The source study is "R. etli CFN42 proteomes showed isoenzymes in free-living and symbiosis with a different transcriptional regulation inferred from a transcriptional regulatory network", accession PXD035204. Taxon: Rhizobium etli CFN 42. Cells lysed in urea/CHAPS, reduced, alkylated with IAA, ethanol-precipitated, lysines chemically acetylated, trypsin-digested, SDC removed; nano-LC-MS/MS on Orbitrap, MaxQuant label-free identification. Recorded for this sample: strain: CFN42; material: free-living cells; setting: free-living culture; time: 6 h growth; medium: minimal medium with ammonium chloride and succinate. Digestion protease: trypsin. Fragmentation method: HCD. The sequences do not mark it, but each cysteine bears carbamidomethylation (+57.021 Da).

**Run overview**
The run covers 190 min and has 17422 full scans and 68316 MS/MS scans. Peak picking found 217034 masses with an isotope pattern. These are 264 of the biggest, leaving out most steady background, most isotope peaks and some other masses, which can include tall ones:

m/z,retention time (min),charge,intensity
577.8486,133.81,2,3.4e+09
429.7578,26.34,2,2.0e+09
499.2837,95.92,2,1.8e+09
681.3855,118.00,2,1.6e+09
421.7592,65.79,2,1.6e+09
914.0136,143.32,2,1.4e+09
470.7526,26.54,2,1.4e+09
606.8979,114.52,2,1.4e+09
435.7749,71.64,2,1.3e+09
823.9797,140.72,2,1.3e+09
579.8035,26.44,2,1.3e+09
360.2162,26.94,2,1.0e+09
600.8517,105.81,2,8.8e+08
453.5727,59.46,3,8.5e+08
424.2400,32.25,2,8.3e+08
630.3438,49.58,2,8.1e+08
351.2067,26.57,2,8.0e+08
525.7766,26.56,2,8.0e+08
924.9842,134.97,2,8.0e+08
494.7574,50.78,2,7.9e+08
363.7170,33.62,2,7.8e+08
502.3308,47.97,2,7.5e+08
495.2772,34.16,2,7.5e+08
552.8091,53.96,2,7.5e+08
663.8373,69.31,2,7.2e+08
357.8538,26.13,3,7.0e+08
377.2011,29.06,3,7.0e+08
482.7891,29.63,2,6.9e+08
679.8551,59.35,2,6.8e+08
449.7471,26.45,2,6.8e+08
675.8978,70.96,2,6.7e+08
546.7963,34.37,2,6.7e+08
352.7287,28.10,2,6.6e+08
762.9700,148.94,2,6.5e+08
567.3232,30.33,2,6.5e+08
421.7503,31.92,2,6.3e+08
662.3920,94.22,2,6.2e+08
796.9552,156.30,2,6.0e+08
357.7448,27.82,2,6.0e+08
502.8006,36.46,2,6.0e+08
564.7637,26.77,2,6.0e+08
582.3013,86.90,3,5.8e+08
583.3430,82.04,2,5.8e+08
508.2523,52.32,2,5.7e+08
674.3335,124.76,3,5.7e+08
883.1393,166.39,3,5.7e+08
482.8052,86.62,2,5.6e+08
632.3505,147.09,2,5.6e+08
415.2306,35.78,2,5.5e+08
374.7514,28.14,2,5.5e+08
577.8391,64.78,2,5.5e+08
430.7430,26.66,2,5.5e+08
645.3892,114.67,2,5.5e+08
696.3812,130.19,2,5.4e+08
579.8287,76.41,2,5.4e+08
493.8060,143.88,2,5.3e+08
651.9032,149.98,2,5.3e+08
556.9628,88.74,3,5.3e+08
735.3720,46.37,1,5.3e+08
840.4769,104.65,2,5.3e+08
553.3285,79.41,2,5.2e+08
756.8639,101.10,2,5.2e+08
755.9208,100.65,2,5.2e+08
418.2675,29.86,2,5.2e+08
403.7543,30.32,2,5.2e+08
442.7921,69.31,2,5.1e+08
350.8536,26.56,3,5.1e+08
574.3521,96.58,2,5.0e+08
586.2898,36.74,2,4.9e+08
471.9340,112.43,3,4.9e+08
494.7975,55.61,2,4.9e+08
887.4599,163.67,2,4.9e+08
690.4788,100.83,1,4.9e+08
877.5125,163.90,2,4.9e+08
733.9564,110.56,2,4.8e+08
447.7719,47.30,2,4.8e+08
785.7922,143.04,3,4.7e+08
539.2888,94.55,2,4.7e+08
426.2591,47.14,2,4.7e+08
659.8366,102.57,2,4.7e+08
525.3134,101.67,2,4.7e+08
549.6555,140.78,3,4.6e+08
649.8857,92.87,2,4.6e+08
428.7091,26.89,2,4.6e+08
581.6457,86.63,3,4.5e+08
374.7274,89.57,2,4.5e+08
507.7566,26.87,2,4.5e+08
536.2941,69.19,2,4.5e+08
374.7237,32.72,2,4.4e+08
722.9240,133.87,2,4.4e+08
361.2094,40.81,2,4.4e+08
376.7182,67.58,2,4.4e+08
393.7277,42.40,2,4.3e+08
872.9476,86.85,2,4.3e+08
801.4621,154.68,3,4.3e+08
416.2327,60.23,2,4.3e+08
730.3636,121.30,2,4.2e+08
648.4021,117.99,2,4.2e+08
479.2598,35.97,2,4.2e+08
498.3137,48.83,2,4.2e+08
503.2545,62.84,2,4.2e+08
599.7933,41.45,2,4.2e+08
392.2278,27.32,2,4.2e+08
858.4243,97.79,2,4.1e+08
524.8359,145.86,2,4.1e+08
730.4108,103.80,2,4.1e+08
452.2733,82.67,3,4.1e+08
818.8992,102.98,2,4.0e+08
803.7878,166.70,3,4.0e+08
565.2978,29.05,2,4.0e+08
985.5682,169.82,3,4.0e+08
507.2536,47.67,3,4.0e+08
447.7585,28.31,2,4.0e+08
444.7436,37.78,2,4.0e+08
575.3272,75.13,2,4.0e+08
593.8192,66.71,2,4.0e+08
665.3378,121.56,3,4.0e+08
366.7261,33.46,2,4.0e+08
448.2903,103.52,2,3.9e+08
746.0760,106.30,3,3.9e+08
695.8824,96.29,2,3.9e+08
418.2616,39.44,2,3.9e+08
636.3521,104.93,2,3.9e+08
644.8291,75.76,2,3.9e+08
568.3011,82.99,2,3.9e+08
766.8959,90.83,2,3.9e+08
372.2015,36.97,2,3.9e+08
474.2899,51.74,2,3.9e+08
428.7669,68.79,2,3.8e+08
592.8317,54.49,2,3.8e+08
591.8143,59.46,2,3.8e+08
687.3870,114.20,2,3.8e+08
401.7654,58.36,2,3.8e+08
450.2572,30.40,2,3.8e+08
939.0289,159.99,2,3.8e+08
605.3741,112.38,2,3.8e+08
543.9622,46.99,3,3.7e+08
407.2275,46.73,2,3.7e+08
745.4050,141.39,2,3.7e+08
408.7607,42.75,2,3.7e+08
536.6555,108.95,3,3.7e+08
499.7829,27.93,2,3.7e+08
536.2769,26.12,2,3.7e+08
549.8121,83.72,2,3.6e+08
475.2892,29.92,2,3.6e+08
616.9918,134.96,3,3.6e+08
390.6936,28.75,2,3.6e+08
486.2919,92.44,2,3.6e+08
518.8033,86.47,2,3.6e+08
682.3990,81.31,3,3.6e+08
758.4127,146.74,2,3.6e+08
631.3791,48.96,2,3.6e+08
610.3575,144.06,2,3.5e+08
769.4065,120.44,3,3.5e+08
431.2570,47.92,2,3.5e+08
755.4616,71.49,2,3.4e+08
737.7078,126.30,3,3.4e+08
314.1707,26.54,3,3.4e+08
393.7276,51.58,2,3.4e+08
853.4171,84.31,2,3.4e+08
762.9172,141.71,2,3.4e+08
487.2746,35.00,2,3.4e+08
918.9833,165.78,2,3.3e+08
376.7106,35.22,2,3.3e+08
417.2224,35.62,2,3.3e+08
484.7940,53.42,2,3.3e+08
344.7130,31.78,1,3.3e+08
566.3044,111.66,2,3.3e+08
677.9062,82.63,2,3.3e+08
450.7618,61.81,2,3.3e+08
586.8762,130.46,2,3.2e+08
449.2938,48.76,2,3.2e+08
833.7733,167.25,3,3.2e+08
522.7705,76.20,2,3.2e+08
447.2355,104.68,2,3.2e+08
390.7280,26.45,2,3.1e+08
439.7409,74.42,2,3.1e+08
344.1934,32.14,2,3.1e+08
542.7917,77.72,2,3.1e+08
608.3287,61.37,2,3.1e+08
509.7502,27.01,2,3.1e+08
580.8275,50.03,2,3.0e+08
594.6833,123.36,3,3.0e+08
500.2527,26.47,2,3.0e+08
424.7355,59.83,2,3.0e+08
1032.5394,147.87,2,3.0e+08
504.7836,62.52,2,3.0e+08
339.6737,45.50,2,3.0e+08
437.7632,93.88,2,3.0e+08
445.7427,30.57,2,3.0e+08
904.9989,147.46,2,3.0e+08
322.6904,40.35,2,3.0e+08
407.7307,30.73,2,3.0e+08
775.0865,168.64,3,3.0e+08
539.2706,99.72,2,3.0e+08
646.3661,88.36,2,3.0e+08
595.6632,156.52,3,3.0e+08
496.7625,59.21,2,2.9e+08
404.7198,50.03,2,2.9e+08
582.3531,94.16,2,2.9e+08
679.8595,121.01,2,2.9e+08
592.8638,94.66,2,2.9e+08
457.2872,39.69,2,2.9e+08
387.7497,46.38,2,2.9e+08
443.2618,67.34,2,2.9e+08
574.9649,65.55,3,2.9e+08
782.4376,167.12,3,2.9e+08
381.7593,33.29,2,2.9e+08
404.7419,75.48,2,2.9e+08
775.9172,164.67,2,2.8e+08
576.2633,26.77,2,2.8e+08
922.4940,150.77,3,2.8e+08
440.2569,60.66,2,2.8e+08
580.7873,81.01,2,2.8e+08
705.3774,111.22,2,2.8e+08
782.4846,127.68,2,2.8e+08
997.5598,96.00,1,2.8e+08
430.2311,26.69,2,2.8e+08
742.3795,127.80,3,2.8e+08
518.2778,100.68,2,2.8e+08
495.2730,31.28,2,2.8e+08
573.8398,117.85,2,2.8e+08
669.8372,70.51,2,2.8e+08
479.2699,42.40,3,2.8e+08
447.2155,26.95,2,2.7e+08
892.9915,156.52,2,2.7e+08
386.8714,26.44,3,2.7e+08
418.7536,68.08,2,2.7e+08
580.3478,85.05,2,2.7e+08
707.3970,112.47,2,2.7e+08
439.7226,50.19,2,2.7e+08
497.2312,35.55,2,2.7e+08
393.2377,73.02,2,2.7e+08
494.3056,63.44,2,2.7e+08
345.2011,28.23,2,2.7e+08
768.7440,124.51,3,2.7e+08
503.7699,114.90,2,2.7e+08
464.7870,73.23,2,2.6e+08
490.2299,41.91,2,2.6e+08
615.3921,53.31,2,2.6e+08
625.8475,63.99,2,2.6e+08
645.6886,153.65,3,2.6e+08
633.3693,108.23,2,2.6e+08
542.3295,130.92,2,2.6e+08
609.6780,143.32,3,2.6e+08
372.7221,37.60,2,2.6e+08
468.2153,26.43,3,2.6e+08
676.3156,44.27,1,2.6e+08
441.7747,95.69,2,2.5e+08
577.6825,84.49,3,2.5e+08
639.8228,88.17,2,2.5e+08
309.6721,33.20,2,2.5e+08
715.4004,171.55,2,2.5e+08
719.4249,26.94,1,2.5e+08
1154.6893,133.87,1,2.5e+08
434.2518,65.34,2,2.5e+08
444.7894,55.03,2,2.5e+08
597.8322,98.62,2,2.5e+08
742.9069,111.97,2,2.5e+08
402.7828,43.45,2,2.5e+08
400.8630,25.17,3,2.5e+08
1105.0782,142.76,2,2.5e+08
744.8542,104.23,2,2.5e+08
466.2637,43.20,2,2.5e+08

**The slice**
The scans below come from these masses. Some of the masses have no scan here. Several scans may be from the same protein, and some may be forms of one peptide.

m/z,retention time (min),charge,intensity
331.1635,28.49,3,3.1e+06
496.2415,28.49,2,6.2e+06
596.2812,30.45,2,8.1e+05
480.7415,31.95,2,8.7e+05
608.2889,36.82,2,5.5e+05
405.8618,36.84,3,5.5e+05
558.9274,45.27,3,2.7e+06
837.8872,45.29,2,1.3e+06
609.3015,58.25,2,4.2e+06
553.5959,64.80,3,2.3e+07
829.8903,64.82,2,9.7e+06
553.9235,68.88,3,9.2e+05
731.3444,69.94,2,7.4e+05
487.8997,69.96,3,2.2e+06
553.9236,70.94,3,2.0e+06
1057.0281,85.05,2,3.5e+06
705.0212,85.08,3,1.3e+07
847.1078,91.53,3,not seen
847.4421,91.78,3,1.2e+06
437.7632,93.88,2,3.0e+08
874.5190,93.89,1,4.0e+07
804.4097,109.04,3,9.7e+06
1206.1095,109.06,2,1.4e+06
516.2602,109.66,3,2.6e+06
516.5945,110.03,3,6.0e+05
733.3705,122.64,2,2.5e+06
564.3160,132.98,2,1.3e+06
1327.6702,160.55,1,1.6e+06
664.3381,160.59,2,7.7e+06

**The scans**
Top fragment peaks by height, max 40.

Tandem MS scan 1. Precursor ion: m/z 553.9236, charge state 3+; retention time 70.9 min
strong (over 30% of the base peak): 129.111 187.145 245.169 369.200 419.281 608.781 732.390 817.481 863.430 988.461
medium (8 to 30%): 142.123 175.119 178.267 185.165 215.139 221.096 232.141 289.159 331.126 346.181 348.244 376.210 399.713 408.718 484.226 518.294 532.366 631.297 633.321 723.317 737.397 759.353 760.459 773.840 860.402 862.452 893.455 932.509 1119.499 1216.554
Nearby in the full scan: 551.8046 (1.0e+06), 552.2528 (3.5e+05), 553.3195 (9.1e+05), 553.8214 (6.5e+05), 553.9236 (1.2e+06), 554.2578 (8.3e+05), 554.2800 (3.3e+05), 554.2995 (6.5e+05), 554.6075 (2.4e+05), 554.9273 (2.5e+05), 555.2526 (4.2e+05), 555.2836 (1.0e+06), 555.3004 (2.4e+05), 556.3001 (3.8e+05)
Best match: ITGGDPMGATQFN(+0.98)HGR 99%
Assigned peaks: 175.119 (y1), 187.145 (a2), 215.139 (b2), 232.141 (y2), 331.126 (int(TGGD)), 369.200 (y3), 484.226 (y4), 608.781 (y11 2+), 631.297 (y5), 723.317 (y14 2+), 759.353 (y6), 773.840 (y15 2+), 860.402 (y7), 988.461 (y9), 1119.499 (y10), 1216.554 (y11)

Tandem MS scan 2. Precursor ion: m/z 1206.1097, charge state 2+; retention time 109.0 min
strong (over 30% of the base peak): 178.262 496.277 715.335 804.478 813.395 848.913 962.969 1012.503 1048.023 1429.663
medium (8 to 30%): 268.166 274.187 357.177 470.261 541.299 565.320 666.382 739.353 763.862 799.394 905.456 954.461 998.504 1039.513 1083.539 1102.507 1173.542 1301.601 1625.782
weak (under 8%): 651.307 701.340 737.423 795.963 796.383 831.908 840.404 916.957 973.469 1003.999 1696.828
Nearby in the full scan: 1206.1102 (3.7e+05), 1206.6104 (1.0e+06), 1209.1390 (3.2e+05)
Best match: VYAGPNHPHEAQQPVALDVAALN 99%
Assigned peaks: 268.166 (int(PVA)), 357.177 (int(DVAA)), 470.261 (y5-NH3), 496.277 (int(PVALD)), 651.307 (b12 2+), 715.335 (b13 2+), 739.353 (b7), 763.862 (b14 2+), 813.395 (b15 2+), 840.404 (b16-NH3 2+), 848.913 (b16 2+), 905.456 (b17 2+), 954.461 (b18-NH3 2+), 962.969 (b18 2+), 973.469 (b9), 1003.999 (b19-NH3 2+), 1012.503 (b19 2+), 1048.023 (b20 2+), 1083.539 (b21 2+), 1102.507 (b10), 1173.542 (b11), 1301.601 (b12), 1429.663 (b13), 1625.782 (b15), 1696.828 (b16)

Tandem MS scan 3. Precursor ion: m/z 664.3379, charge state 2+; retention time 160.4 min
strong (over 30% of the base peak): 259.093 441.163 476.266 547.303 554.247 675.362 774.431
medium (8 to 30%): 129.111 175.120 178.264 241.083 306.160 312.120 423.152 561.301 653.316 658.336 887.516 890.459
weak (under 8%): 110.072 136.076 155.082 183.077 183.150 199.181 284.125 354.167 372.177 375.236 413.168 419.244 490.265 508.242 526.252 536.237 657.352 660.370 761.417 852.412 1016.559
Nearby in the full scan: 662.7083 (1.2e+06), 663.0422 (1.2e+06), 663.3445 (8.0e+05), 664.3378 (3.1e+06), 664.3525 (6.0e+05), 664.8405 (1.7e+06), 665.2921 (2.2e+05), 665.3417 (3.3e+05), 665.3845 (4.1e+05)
Best match: (-17.03)-QAEELVQAGLMR 99%
Assigned peaks: 155.082 (a2), 175.120 (y1), 183.077 (b2), 241.083 (int(EE-H2O)), 259.093 (int(EE)), 284.125 (a3), 306.160 (y2), 312.120 (b3), 354.167 (int(EEL-H2O)), 372.177 (int(EEL)), 413.168 (a4), 419.244 (y3), 423.152 (b4-H2O), 441.163 (b4), 476.266 (y4), 526.252 (a5), 536.237 (b5-H2O), 547.303 (y5), 554.247 (b5), 653.316 (b6), 658.336 (y6-NH3), 675.362 (y6), 774.431 (y7), 852.412 (b8), 887.516 (y8), 1016.559 (y9)

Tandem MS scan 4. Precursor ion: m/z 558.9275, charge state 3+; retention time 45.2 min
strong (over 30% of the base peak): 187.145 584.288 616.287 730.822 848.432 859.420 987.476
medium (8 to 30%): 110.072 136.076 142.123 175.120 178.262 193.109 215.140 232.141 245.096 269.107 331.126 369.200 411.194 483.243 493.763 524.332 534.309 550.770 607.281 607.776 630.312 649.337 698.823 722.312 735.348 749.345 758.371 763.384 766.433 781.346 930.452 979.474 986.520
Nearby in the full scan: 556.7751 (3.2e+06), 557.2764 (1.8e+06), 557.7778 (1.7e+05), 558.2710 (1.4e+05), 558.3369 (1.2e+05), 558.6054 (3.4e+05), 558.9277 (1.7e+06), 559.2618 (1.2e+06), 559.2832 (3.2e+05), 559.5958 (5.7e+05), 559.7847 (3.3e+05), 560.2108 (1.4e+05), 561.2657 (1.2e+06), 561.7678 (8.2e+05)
Against scan 1, this peptide measures about 15.01 Da heavier. Shared peaks include that scan's b2, y1, y2 and y3. Shifted by that mass, divided by the ion's charge: scan 1's y11 2+ to 616.287, y14 2+ to 730.822, y15 2+ to 781.346.
Best match: ITGGDPM(+15.99)GATQFNHGR 99%
Assigned peaks: 110.072 (immonium H), 175.120 (y1), 187.145 (a2), 215.140 (b2), 232.141 (y2), 245.096 (int(PM(+15.99))), 331.126 (int(TGGD)), 369.200 (y3), 483.243 (y4), 584.288 (y11-CH4SO 2+), 607.281 (y11-H2O 2+), 607.776 (y11-NH3 2+), 616.287 (y11 2+), 630.312 (y5), 698.823 (y14-CH4SO 2+), 730.822 (y14 2+), 749.345 (y15-CH4SO 2+), 758.371 (y6), 781.346 (y15 2+), 859.420 (y7), 930.452 (y8), 987.476 (y9)

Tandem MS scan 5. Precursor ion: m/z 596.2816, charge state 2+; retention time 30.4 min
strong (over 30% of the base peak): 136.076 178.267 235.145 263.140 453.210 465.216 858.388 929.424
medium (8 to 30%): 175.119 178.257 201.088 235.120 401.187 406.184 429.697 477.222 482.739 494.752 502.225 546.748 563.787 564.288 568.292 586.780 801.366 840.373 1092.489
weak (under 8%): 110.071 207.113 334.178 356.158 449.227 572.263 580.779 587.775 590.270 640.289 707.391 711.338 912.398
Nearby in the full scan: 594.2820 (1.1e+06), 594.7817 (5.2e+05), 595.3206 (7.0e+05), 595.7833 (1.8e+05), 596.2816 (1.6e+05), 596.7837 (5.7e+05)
Best match: VYAGPNHPHEA 99%
Assigned peaks: 110.071 (immonium H), 136.076 (immonium Y), 201.088 (y2-H2O), 235.120 (int(HP)), 235.145 (a2), 263.140 (b2), 334.178 (b3), 356.158 (y3), 401.187 (y7 2+), 406.184 (int(GPNH)), 429.697 (y8 2+), 453.210 (y4), 465.216 (y9 2+), 546.748 (y10 2+), 572.263 (y5-H2O), 590.270 (y5), 801.366 (y7), 840.373 (y8-H2O), 858.388 (y8), 912.398 (y9-NH3), 929.424 (y9), 1092.489 (y10)

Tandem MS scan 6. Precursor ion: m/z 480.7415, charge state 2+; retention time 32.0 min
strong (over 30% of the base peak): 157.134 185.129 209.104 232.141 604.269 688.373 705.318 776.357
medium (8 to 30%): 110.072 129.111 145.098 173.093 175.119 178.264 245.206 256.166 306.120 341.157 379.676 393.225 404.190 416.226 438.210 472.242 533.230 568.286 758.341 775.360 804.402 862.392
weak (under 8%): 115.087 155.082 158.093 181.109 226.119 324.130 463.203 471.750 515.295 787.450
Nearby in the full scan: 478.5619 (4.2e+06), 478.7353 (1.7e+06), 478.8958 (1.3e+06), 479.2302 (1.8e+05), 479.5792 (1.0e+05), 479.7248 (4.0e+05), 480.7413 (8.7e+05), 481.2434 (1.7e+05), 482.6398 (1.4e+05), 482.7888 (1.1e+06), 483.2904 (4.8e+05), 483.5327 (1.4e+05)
Best match: ALATAEGN(+0.98)GR 99%
Assigned peaks: 145.098 (int(AT-CO)), 155.082 (int(AT-H2O)), 157.134 (a2), 158.093 (y1-NH3), 173.093 (int(AT)), 175.119 (y1), 185.129 (b2), 232.141 (y2), 256.166 (b3), 379.676 (y8-H2O 2+), 404.190 (y4), 533.230 (y5), 604.269 (y6), 705.318 (y7), 758.341 (y8-H2O), 776.357 (y8)

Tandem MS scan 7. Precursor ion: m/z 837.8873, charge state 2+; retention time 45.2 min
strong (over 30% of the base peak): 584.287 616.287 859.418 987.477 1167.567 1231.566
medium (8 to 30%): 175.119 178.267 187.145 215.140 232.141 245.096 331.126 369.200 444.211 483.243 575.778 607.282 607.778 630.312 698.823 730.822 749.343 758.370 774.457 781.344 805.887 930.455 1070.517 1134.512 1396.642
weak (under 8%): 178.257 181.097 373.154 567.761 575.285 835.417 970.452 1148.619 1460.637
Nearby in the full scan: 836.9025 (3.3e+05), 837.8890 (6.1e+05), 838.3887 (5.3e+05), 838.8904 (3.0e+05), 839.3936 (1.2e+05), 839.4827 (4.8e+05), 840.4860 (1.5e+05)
The same neutral mass as scan 4, in a different charge state and at about the same time. Recurring here: that scan's y5, y6, y7, y8, y9, y11 2+, y14 2+ and y15 2+.
Best match: ITGGDPM(+15.99)GATQFNHGR 99%
Assigned peaks: 175.119 (y1), 187.145 (a2), 215.140 (b2), 232.141 (y2), 245.096 (int(PM(+15.99))), 331.126 (int(TGGD)), 369.200 (y3), 373.154 (int(PM(+15.99)GA)), 444.211 (b5), 483.243 (y4), 567.761 (y10 2+), 584.287 (y11-CH4SO 2+), 607.282 (y11-H2O 2+), 607.778 (y11-NH3 2+), 616.287 (y11 2+), 630.312 (y5), 698.823 (y14-CH4SO 2+), 730.822 (y14 2+), 749.343 (y15-CH4SO 2+), 758.370 (y6), 781.344 (y15 2+), 805.887 (parent-CH4SO 2+), 859.418 (y7), 930.455 (y8), 970.452 (y9-NH3), 987.477 (y9), 1070.517 (y10-CH4SO), 1134.512 (y10), 1167.567 (y11-CH4SO), 1231.566 (y11), 1396.642 (y14-CH4SO), 1460.637 (y14)

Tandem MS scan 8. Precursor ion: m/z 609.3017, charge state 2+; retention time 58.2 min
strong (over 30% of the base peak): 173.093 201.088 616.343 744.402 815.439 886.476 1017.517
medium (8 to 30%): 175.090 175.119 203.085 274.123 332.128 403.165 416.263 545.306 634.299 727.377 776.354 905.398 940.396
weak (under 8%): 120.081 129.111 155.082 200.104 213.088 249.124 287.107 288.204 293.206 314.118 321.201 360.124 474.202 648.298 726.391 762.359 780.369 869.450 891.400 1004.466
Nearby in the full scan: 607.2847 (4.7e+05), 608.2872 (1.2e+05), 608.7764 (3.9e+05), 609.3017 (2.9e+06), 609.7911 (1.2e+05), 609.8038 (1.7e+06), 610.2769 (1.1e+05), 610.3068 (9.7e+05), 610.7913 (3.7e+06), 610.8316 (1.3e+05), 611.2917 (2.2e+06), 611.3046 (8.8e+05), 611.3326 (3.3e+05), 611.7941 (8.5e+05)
Best match: AEMAAQAEQLR 99%
Assigned peaks: 173.093 (a2), 175.090 (int(MA-CO)), 175.119 (y1), 200.104 (int(AQ)), 201.088 (b2), 203.085 (int(MA)), 274.123 (int(MAA)), 288.204 (y2), 314.118 (b3-H2O), 332.128 (b3), 403.165 (b4), 416.263 (y3), 474.202 (b5), 545.306 (y4), 616.343 (y5), 726.391 (y6-H2O), 727.377 (y6-NH3), 744.402 (y6), 815.439 (y7), 869.450 (y8-NH3), 886.476 (y8), 1017.517 (y9)

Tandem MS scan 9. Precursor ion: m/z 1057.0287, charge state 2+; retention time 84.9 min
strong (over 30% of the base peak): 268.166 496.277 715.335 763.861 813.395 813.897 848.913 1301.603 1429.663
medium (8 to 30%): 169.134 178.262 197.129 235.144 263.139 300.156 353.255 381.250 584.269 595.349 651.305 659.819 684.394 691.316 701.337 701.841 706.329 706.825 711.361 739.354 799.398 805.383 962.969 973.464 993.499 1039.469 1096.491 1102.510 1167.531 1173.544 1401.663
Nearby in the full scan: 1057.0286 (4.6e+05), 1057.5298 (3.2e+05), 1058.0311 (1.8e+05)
Compared with scan 2, the neutral mass is about 298.16 Da lighter. Shared peaks include that scan's b12, b12 2+, b13, b13 2+, b14 2+, b15 2+, b16 2+ and b18 2+.
Best match: VYAGPNHPHEAQQPVALDVA 98%
Assigned peaks: 169.134 (int(PV-CO)), 197.129 (int(PV)), 235.144 (a2), 263.139 (b2), 268.166 (int(PVA)), 300.156 (int(ALD)), 381.250 (int(PVAL)), 496.277 (int(PVALD)), 595.349 (int(PVALDV)), 651.305 (b12 2+), 684.394 (y7), 691.316 (int(PHEAQQ)), 706.329 (b13-H2O 2+), 706.825 (b13-NH3 2+), 711.361 (a7), 715.335 (b13 2+), 739.354 (b7), 763.861 (b14 2+), 813.395 (b15 2+), 813.897 (b15 2+ M+1), 848.913 (b16 2+), 962.969 (b18 2+), 973.464 (b9), 1102.510 (b10), 1173.544 (b11), 1301.603 (b12), 1401.663 (a13), 1429.663 (b13)

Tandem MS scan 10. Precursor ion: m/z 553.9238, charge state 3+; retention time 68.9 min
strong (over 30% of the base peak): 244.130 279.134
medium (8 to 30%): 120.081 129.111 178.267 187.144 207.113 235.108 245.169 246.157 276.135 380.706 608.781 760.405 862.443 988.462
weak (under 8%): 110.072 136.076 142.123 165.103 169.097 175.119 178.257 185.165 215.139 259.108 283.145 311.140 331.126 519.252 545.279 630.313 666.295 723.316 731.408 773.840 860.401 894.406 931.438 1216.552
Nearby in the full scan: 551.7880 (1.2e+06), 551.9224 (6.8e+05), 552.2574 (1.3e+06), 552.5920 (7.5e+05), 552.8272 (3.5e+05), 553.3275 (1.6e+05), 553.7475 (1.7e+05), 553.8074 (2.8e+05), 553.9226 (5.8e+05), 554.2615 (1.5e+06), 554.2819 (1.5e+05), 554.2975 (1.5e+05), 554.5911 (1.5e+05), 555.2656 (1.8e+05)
Same precursor as scan 1, but 2 min earlier. A modification may sit on another residue here, which would move the fragments between the two sites. Recurring here: that scan's b2, y1, y7, y9, y11, y11 2+, y14 2+ and y15 2+.
Best match: ITGGDPMGATQ(+0.98)FNHGR 95%
Assigned peaks: 110.072 (immonium H), 120.081 (immonium F), 175.119 (y1), 187.144 (a2), 215.139 (b2), 331.126 (int(TGGD)), 608.781 (y11 2+), 630.313 (y5), 666.295 (y12 2+), 723.316 (y14 2+), 773.840 (y15 2+), 860.401 (y7), 931.438 (y8), 988.462 (y9), 1216.552 (y11)

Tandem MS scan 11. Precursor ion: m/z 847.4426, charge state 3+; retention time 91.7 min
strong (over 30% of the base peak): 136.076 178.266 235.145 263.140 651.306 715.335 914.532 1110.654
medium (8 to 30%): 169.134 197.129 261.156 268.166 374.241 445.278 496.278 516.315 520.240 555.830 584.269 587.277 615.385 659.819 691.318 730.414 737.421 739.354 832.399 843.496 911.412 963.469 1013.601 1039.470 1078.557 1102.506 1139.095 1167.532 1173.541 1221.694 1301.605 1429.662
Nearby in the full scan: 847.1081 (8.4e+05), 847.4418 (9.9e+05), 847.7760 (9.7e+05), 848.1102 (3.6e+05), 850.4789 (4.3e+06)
Best match: VYAGPNHPHEAQQPVALDVAALNK picked at isotope +1 99%
Assigned peaks: 136.076 (immonium Y), 169.134 (int(PV-CO)), 197.129 (int(PV)), 235.145 (a2), 261.156 (y2), 263.140 (b2), 268.166 (int(PVA)), 374.241 (y3), 445.278 (y4), 496.278 (int(PVALD)), 516.315 (y5), 555.830 (y11 2+), 587.277 (b11 2+), 615.385 (y6), 651.306 (b12 2+), 691.318 (int(PHEAQQ)), 715.335 (b13 2+), 730.414 (y7), 739.354 (b7), 843.496 (y8), 914.532 (y9), 1013.601 (y10), 1102.506 (b10), 1110.654 (y11), 1139.095 (y22 2+), 1173.541 (b11), 1221.694 (y12-NH3), 1301.605 (b12), 1429.662 (b13)

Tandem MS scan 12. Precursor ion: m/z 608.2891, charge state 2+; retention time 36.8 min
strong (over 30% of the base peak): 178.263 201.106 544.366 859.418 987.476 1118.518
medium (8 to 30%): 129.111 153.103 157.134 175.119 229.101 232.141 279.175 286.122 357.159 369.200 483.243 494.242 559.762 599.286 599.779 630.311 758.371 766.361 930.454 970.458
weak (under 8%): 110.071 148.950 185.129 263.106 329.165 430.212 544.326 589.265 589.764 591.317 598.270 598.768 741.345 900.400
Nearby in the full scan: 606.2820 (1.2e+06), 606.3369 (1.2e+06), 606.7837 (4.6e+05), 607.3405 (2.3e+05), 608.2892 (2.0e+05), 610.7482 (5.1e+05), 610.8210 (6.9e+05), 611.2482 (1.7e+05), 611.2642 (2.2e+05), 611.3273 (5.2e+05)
Relative to scan 1, this peptide measures about 444.19 Da lighter. Recurring here: scan 1's y1, y2 and y3.
Best match: PMGATQFNHGR 99%
Assigned peaks: 110.071 (immonium H), 175.119 (y1), 201.106 (a2), 229.101 (b2), 232.141 (y2), 286.122 (b3), 329.165 (a4), 357.159 (b4), 369.200 (y3), 430.212 (y7 2+), 483.243 (y4), 494.242 (y9 2+), 559.762 (y10 2+), 599.286 (parent-H2O 2+), 599.779 (parent-NH3 2+), 630.311 (y5), 741.345 (y6-NH3), 758.371 (y6), 859.418 (y7), 930.454 (y8), 970.458 (y9-NH3), 987.476 (y9), 1118.518 (y10)

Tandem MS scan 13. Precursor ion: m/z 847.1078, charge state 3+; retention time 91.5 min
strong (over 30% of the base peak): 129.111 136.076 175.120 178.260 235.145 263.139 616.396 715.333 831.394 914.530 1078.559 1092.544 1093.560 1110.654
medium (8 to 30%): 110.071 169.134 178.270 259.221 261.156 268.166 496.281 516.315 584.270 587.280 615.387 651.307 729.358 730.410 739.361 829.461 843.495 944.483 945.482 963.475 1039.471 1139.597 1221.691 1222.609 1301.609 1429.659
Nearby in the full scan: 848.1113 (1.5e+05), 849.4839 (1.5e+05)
Relative to scan 2, this peptide measures about 128.10 Da heavier. Recurring here: scan 2's b7, b12, b12 2+, b13 and b13 2+.
Best match: VYAGPNHPHEAQQPVALDVAALNK 90%
Assigned peaks: 110.071 (immonium H), 136.076 (immonium Y), 235.145 (a2), 261.156 (y2), 263.139 (b2), 268.166 (int(PVA)), 496.281 (int(PVALD)), 516.315 (y5), 587.280 (b11 2+), 615.387 (y6), 651.307 (b12 2+), 715.333 (b13 2+), 730.410 (y7), 739.361 (b7), 843.495 (y8), 914.530 (y9), 1110.654 (y11), 1221.691 (y12-NH3), 1301.609 (b12), 1429.659 (b13)

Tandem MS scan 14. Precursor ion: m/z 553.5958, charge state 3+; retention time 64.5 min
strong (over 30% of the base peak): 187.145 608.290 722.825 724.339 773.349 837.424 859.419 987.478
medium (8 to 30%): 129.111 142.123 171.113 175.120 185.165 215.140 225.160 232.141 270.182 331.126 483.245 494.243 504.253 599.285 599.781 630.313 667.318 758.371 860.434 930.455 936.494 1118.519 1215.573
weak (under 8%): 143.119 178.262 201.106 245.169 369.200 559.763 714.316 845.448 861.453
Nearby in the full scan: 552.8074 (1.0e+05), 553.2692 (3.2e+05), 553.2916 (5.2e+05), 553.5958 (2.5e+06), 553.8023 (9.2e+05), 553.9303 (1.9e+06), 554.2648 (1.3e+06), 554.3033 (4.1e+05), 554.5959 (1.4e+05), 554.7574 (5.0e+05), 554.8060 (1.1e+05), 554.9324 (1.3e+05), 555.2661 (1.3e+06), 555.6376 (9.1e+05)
Compared with scan 1, the neutral mass is about 0.98 Da lighter. The peaks in common include that scan's b2, y1, y2 and y3. Moved by the same mass: scan 1's y4 to 483.245, y5 to 630.313, y6 to 758.371, y7 to 859.419, y9 to 987.478.
Best match: ITGGDPMGATQFNHGR 99%
Assigned peaks: 175.120 (y1), 187.145 (a2), 215.140 (b2), 232.141 (y2), 331.126 (int(TGGD)), 369.200 (y3), 483.245 (y4), 494.243 (y9 2+), 559.763 (y10 2+), 599.285 (y11-H2O 2+), 599.781 (y11-NH3 2+), 608.290 (y11 2+), 630.313 (y5), 722.825 (y14 2+), 758.371 (y6), 773.349 (y15 2+), 859.419 (y7), 930.455 (y8), 987.478 (y9), 1118.519 (y10), 1215.573 (y11)

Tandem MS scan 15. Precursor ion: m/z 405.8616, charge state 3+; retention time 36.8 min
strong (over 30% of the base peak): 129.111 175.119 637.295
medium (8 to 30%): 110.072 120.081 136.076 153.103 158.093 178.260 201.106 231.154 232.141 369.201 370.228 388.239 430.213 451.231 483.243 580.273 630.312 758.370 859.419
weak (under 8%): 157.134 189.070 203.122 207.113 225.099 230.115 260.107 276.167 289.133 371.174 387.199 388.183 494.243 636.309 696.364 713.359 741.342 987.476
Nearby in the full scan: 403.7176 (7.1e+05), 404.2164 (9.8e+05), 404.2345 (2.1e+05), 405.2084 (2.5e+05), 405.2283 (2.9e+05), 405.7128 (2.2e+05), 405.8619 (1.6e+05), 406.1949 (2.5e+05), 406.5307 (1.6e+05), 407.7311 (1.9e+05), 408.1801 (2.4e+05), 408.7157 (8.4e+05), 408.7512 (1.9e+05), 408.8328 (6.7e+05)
The same neutral mass as scan 12, in a different charge state and at about the same time. Shared peaks include that scan's y3, y4, y5, y6, y7, y7 2+, y9 and y9 2+.
Best match: PMGATQFNHGR 99%
Assigned peaks: 110.072 (immonium H), 120.081 (immonium F), 158.093 (y1-NH3), 175.119 (y1), 189.070 (int(MG)), 201.106 (a2), 230.115 (int(TQ)), 232.141 (y2), 260.107 (int(MGA)), 369.201 (y3), 371.174 (y6-NH3 2+), 430.213 (y7 2+), 483.243 (y4), 494.243 (y9 2+), 630.312 (y5), 741.342 (y6-NH3), 758.370 (y6), 859.419 (y7), 987.476 (y9)

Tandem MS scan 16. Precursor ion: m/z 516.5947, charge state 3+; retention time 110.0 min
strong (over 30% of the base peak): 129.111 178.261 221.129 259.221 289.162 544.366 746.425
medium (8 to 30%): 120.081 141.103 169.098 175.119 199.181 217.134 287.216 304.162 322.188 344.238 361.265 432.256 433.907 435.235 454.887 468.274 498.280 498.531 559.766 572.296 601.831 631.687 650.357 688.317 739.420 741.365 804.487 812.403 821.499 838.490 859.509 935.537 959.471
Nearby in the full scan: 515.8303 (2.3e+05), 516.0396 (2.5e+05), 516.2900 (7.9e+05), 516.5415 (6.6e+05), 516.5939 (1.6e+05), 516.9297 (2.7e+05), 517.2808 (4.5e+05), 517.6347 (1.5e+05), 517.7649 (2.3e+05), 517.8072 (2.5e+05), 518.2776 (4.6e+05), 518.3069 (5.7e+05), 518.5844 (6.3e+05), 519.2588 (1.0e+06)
Best match: LAPFSTELGGHDFR picked at isotope +1 75% or other 25%
Assigned peaks: 120.081 (immonium F), 175.119 (y1), 322.188 (y2), 454.887 (y12 3+), 498.280 (b5-H2O), 559.766 (y10 2+), 688.317 (y6)

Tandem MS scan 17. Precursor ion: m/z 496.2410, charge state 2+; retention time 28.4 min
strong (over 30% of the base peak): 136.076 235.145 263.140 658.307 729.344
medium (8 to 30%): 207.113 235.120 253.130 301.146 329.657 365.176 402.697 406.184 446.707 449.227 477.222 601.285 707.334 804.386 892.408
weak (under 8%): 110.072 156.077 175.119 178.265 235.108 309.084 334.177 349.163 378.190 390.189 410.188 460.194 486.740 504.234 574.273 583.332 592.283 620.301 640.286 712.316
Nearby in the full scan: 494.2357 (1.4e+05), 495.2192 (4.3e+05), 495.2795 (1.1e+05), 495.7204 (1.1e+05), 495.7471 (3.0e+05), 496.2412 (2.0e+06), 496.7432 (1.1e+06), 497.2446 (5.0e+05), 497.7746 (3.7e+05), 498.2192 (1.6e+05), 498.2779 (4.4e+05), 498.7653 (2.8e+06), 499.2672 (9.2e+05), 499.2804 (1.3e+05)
Compared with scan 5, this peptide measures about 200.08 Da lighter. Recurring here: that scan's b2 and b3. Shifted by that mass, divided by the ion's charge: that scan's y3 to 156.077 (y1 here), y4 to 253.130 (y2 here), y5 to 390.189 (y3 here), y7 to 601.285 (y5 here), y7 2+ to 301.146 (y5 2+ here).
Best match: VYAGPNHPH 99%
Assigned peaks: 110.072 (immonium H), 136.076 (immonium Y), 156.077 (y1), 207.113 (int(YA-CO)), 235.108 (int(YA)), 235.120 (y2-H2O), 235.145 (a2), 253.130 (y2), 263.140 (b2), 301.146 (y5 2+), 329.657 (y6 2+), 334.177 (b3), 349.163 (int(PNH)), 365.176 (y7 2+), 390.189 (y3), 406.184 (int(GPNH)), 446.707 (y8 2+), 504.234 (y4), 601.285 (y5), 658.307 (y6), 712.316 (y7-NH3), 729.344 (y7), 892.408 (y8)

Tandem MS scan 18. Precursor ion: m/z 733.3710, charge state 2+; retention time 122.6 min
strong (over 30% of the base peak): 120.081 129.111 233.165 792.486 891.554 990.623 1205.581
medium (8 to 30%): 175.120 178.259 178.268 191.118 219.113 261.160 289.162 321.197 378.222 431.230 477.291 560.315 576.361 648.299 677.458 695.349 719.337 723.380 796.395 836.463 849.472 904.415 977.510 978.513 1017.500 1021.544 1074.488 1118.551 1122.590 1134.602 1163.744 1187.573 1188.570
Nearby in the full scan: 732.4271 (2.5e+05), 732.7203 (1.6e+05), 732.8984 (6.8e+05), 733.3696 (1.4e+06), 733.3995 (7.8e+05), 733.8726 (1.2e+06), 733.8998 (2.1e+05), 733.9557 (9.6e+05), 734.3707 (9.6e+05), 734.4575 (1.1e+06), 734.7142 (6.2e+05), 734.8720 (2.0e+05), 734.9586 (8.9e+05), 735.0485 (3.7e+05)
Best match: FISTINAAHTYDI 99%
Assigned peaks: 120.081 (immonium F), 233.165 (a2), 261.160 (b2), 431.230 (b4-H2O), 648.299 (y5), 719.337 (y6), 904.415 (y8), 1017.500 (y9), 1118.551 (y10), 1187.573 (y11-H2O), 1188.570 (y11-H2O M+1), 1205.581 (y11)

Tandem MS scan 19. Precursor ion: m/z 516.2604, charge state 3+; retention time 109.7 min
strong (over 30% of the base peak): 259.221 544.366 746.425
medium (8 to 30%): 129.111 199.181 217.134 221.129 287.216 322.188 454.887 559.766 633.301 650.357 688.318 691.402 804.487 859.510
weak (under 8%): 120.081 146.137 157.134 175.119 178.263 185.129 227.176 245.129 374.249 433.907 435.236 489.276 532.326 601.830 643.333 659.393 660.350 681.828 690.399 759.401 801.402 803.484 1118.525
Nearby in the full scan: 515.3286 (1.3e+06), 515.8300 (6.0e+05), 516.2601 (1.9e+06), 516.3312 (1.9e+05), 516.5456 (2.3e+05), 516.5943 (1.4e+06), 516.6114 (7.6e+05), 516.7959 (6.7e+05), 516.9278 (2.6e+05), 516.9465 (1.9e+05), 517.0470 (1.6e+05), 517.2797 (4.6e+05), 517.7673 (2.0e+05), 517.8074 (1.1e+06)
Best match: LAPFSTELGGHDFR 90%
Assigned peaks: 120.081 (immonium F), 157.134 (a2), 175.119 (y1), 185.129 (b2), 322.188 (y2), 454.887 (y12 3+), 559.766 (y10 2+), 633.301 (y11 2+), 681.828 (y12 2+), 688.318 (y6), 801.402 (y7), 1118.525 (y10)

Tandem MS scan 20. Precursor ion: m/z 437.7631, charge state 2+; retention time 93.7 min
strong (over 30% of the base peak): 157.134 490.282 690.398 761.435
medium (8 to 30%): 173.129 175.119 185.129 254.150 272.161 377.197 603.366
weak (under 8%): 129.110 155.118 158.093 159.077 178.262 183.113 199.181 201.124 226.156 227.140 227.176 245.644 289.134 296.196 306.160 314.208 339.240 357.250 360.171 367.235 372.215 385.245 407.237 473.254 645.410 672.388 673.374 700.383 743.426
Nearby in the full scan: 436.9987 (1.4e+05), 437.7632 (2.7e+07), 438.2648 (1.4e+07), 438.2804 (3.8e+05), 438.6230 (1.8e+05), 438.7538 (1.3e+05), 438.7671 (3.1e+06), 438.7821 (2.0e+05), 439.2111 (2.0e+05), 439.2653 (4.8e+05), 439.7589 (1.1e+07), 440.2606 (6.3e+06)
Best match: LASIIAMR 99%
Assigned peaks: 157.134 (a2), 158.093 (y1-NH3), 159.077 (int(AS)), 173.129 (int(SI-CO)), 175.119 (y1), 183.113 (int(SI-H2O)), 185.129 (b2), 199.181 (int(II-CO)), 201.124 (int(SI)), 227.176 (int(II)), 245.644 (y4 2+), 254.150 (b3-H2O), 272.161 (b3), 289.134 (y2-NH3), 296.196 (int(SII-H2O)), 306.160 (y2), 314.208 (int(SII)), 357.250 (a4), 360.171 (y3-NH3), 367.235 (b4-H2O), 372.215 (y7-H2O 2+), 377.197 (y3), 385.245 (b4), 473.254 (y4-NH3), 490.282 (y4), 603.366 (y5), 672.388 (y6-H2O), 673.374 (y6-NH3), 690.398 (y6), 743.426 (y7-H2O), 761.435 (y7)

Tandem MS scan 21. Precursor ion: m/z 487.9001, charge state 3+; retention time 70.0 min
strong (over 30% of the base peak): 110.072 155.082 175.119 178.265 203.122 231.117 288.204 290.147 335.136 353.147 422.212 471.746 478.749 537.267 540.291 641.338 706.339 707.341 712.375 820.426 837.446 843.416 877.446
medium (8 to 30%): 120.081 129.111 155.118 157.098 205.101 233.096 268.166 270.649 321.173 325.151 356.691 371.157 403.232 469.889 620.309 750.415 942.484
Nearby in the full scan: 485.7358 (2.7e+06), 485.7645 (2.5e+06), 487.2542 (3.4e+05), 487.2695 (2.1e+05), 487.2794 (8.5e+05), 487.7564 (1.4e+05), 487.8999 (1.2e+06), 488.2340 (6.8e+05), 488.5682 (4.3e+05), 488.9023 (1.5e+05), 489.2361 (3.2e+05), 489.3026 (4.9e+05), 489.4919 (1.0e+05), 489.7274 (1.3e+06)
Best match: EGTTMVMATHDLR 99%
Assigned peaks: 110.072 (immonium H), 175.119 (y1), 203.122 (int(MV-CO)), 205.101 (int(TM-CO)), 231.117 (int(MV)), 233.096 (int(TM)), 270.649 (y4 2+), 288.204 (y2), 321.173 (y5 2+), 356.691 (y6 2+), 371.157 (b4-H2O), 403.232 (y3), 422.212 (y7 2+), 471.746 (y8 2+), 537.267 (y9 2+), 540.291 (y4), 641.338 (y5), 712.375 (y6), 843.416 (y7), 942.484 (y8)

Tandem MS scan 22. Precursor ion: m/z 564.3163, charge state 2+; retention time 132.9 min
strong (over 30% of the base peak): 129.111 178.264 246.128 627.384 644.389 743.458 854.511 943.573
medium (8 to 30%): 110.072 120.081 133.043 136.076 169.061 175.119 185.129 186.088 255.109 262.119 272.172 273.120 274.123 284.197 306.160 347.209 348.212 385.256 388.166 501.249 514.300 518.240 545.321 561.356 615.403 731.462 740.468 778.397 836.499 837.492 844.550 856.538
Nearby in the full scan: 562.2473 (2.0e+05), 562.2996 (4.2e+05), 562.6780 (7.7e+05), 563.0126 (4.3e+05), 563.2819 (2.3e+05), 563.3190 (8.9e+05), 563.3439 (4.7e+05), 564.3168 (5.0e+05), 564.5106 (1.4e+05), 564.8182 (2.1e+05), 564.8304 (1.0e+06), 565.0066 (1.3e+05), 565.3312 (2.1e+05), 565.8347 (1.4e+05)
Best match: CINLLEIPR 99%
Assigned peaks: 133.043 (a1), 175.119 (y1), 246.128 (a2), 272.172 (y2), 274.123 (b2), 385.256 (y3), 388.166 (b3), 501.249 (b4), 514.300 (y4), 627.384 (y5), 740.468 (y6), 836.499 (y7-H2O), 837.492 (y7-NH3), 854.511 (y7)
Probable second peptide in the scan: GQSLVVWAIR, 2+, precursor 564.83. Ions: 186.088 (b2), 273.120 (b3), 545.321 (y4), 644.389 (y5), 743.458 (y6), 856.538 (y7), 943.573 (y8)

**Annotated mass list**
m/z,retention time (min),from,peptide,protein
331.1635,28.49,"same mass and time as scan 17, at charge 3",VYAGPNHPH,rplM
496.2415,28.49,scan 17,VYAGPNHPH,rplM
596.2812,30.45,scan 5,VYAGPNHPHEA,rplM
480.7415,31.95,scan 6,ALATAEGN(+0.98)GR,thiD
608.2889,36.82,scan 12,PMGATQFNHGR,Probable sugar-binding periplasmic protein (Q2K7E8)
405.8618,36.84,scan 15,PMGATQFNHGR,Probable sugar-binding periplasmic protein (Q2K7E8)
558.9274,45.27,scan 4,ITGGDPM(+15.99)GATQFNHGR,Probable sugar-binding periplasmic protein (Q2K7E8)
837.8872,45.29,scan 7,ITGGDPM(+15.99)GATQFNHGR,Probable sugar-binding periplasmic protein (Q2K7E8)
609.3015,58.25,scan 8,AEMAAQAEQLR,thiD
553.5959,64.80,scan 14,ITGGDPMGATQFNHGR,Probable sugar-binding periplasmic protein (Q2K7E8)
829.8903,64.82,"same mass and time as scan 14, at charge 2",ITGGDPMGATQFNHGR,Probable sugar-binding periplasmic protein (Q2K7E8)
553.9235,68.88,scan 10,ITGGDPMGATQ(+0.98)FNHGR,Probable sugar-binding periplasmic protein (Q2K7E8)
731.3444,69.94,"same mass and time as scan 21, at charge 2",EGTTMVMATHDLR,"Probable amino acid ABC transporter, ATP-binding protein (Q2K338)"
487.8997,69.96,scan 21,EGTTMVMATHDLR,"Probable amino acid ABC transporter, ATP-binding protein (Q2K338)"
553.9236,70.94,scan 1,ITGGDPMGATQFN(+0.98)HGR,Probable sugar-binding periplasmic protein (Q2K7E8)
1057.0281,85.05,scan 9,VYAGPNHPHEAQQPVALDVA,rplM
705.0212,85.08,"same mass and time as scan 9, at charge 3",VYAGPNHPHEAQQPVALDVA,rplM
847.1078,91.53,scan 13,VYAGPNHPHEAQQPVALDVAALNK,rplM
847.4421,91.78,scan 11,VYAGPNHPHEAQQPVALDVAALNK picked at isotope +1,rplM
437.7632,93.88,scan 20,LASIIAMR,rplM
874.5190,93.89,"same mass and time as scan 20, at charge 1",LASIIAMR,rplM
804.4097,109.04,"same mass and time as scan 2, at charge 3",VYAGPNHPHEAQQPVALDVAALN,rplM
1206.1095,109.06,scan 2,VYAGPNHPHEAQQPVALDVAALN,rplM
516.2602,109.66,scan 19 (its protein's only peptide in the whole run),LAPFSTELGGHDFR,SnoaL-like domain-containing protein (Q2K951) (rests on one peptide)
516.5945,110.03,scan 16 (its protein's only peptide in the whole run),LAPFSTELGGHDFR picked at isotope +1 (uncertain),"SnoaL-like domain-containing protein (Q2K951), if the peptide is right (rests on one peptide)"
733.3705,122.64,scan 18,FISTINAAHTYDI,"Probable amino acid ABC transporter, ATP-binding protein (Q2K338)"
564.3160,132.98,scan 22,CINLLEIPR,"Probable amino acid ABC transporter, ATP-binding protein (Q2K338)"
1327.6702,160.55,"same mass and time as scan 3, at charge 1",(-17.03)-QAEELVQAGLMR,Probable sugar-binding periplasmic protein (Q2K7E8)
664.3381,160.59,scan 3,(-17.03)-QAEELVQAGLMR,Probable sugar-binding periplasmic protein (Q2K7E8)

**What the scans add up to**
- Scans 1, 3, 4, 7, 10, 12, 14 and 15: 3 peptides of Probable sugar-binding periplasmic protein (RHE_CH02461, Q2K7E8). These scans cover residues 74-101 of its 410 residues.
- Scans 2, 5, 9, 11, 13, 17 and 20: 6 peptides of Large ribosomal subunit protein uL13 (rplM, Q2K9W3). These scans cover residues 28-35 and 125-148 of its 154 residues.
- Scans 6 and 8: 2 peptides of hydroxymethylpyrimidine kinase (thiD, Q2K0X4). These scans cover residues 96-105 and 163-173 of its 277 residues.
- Scans 18, 21 and 22: 3 peptides of Probable amino acid ABC transporter, ATP-binding protein (RHE_CH04004, Q2K338). These scans cover residues 3-11, 148-160 and 198-210 of its 210 residues.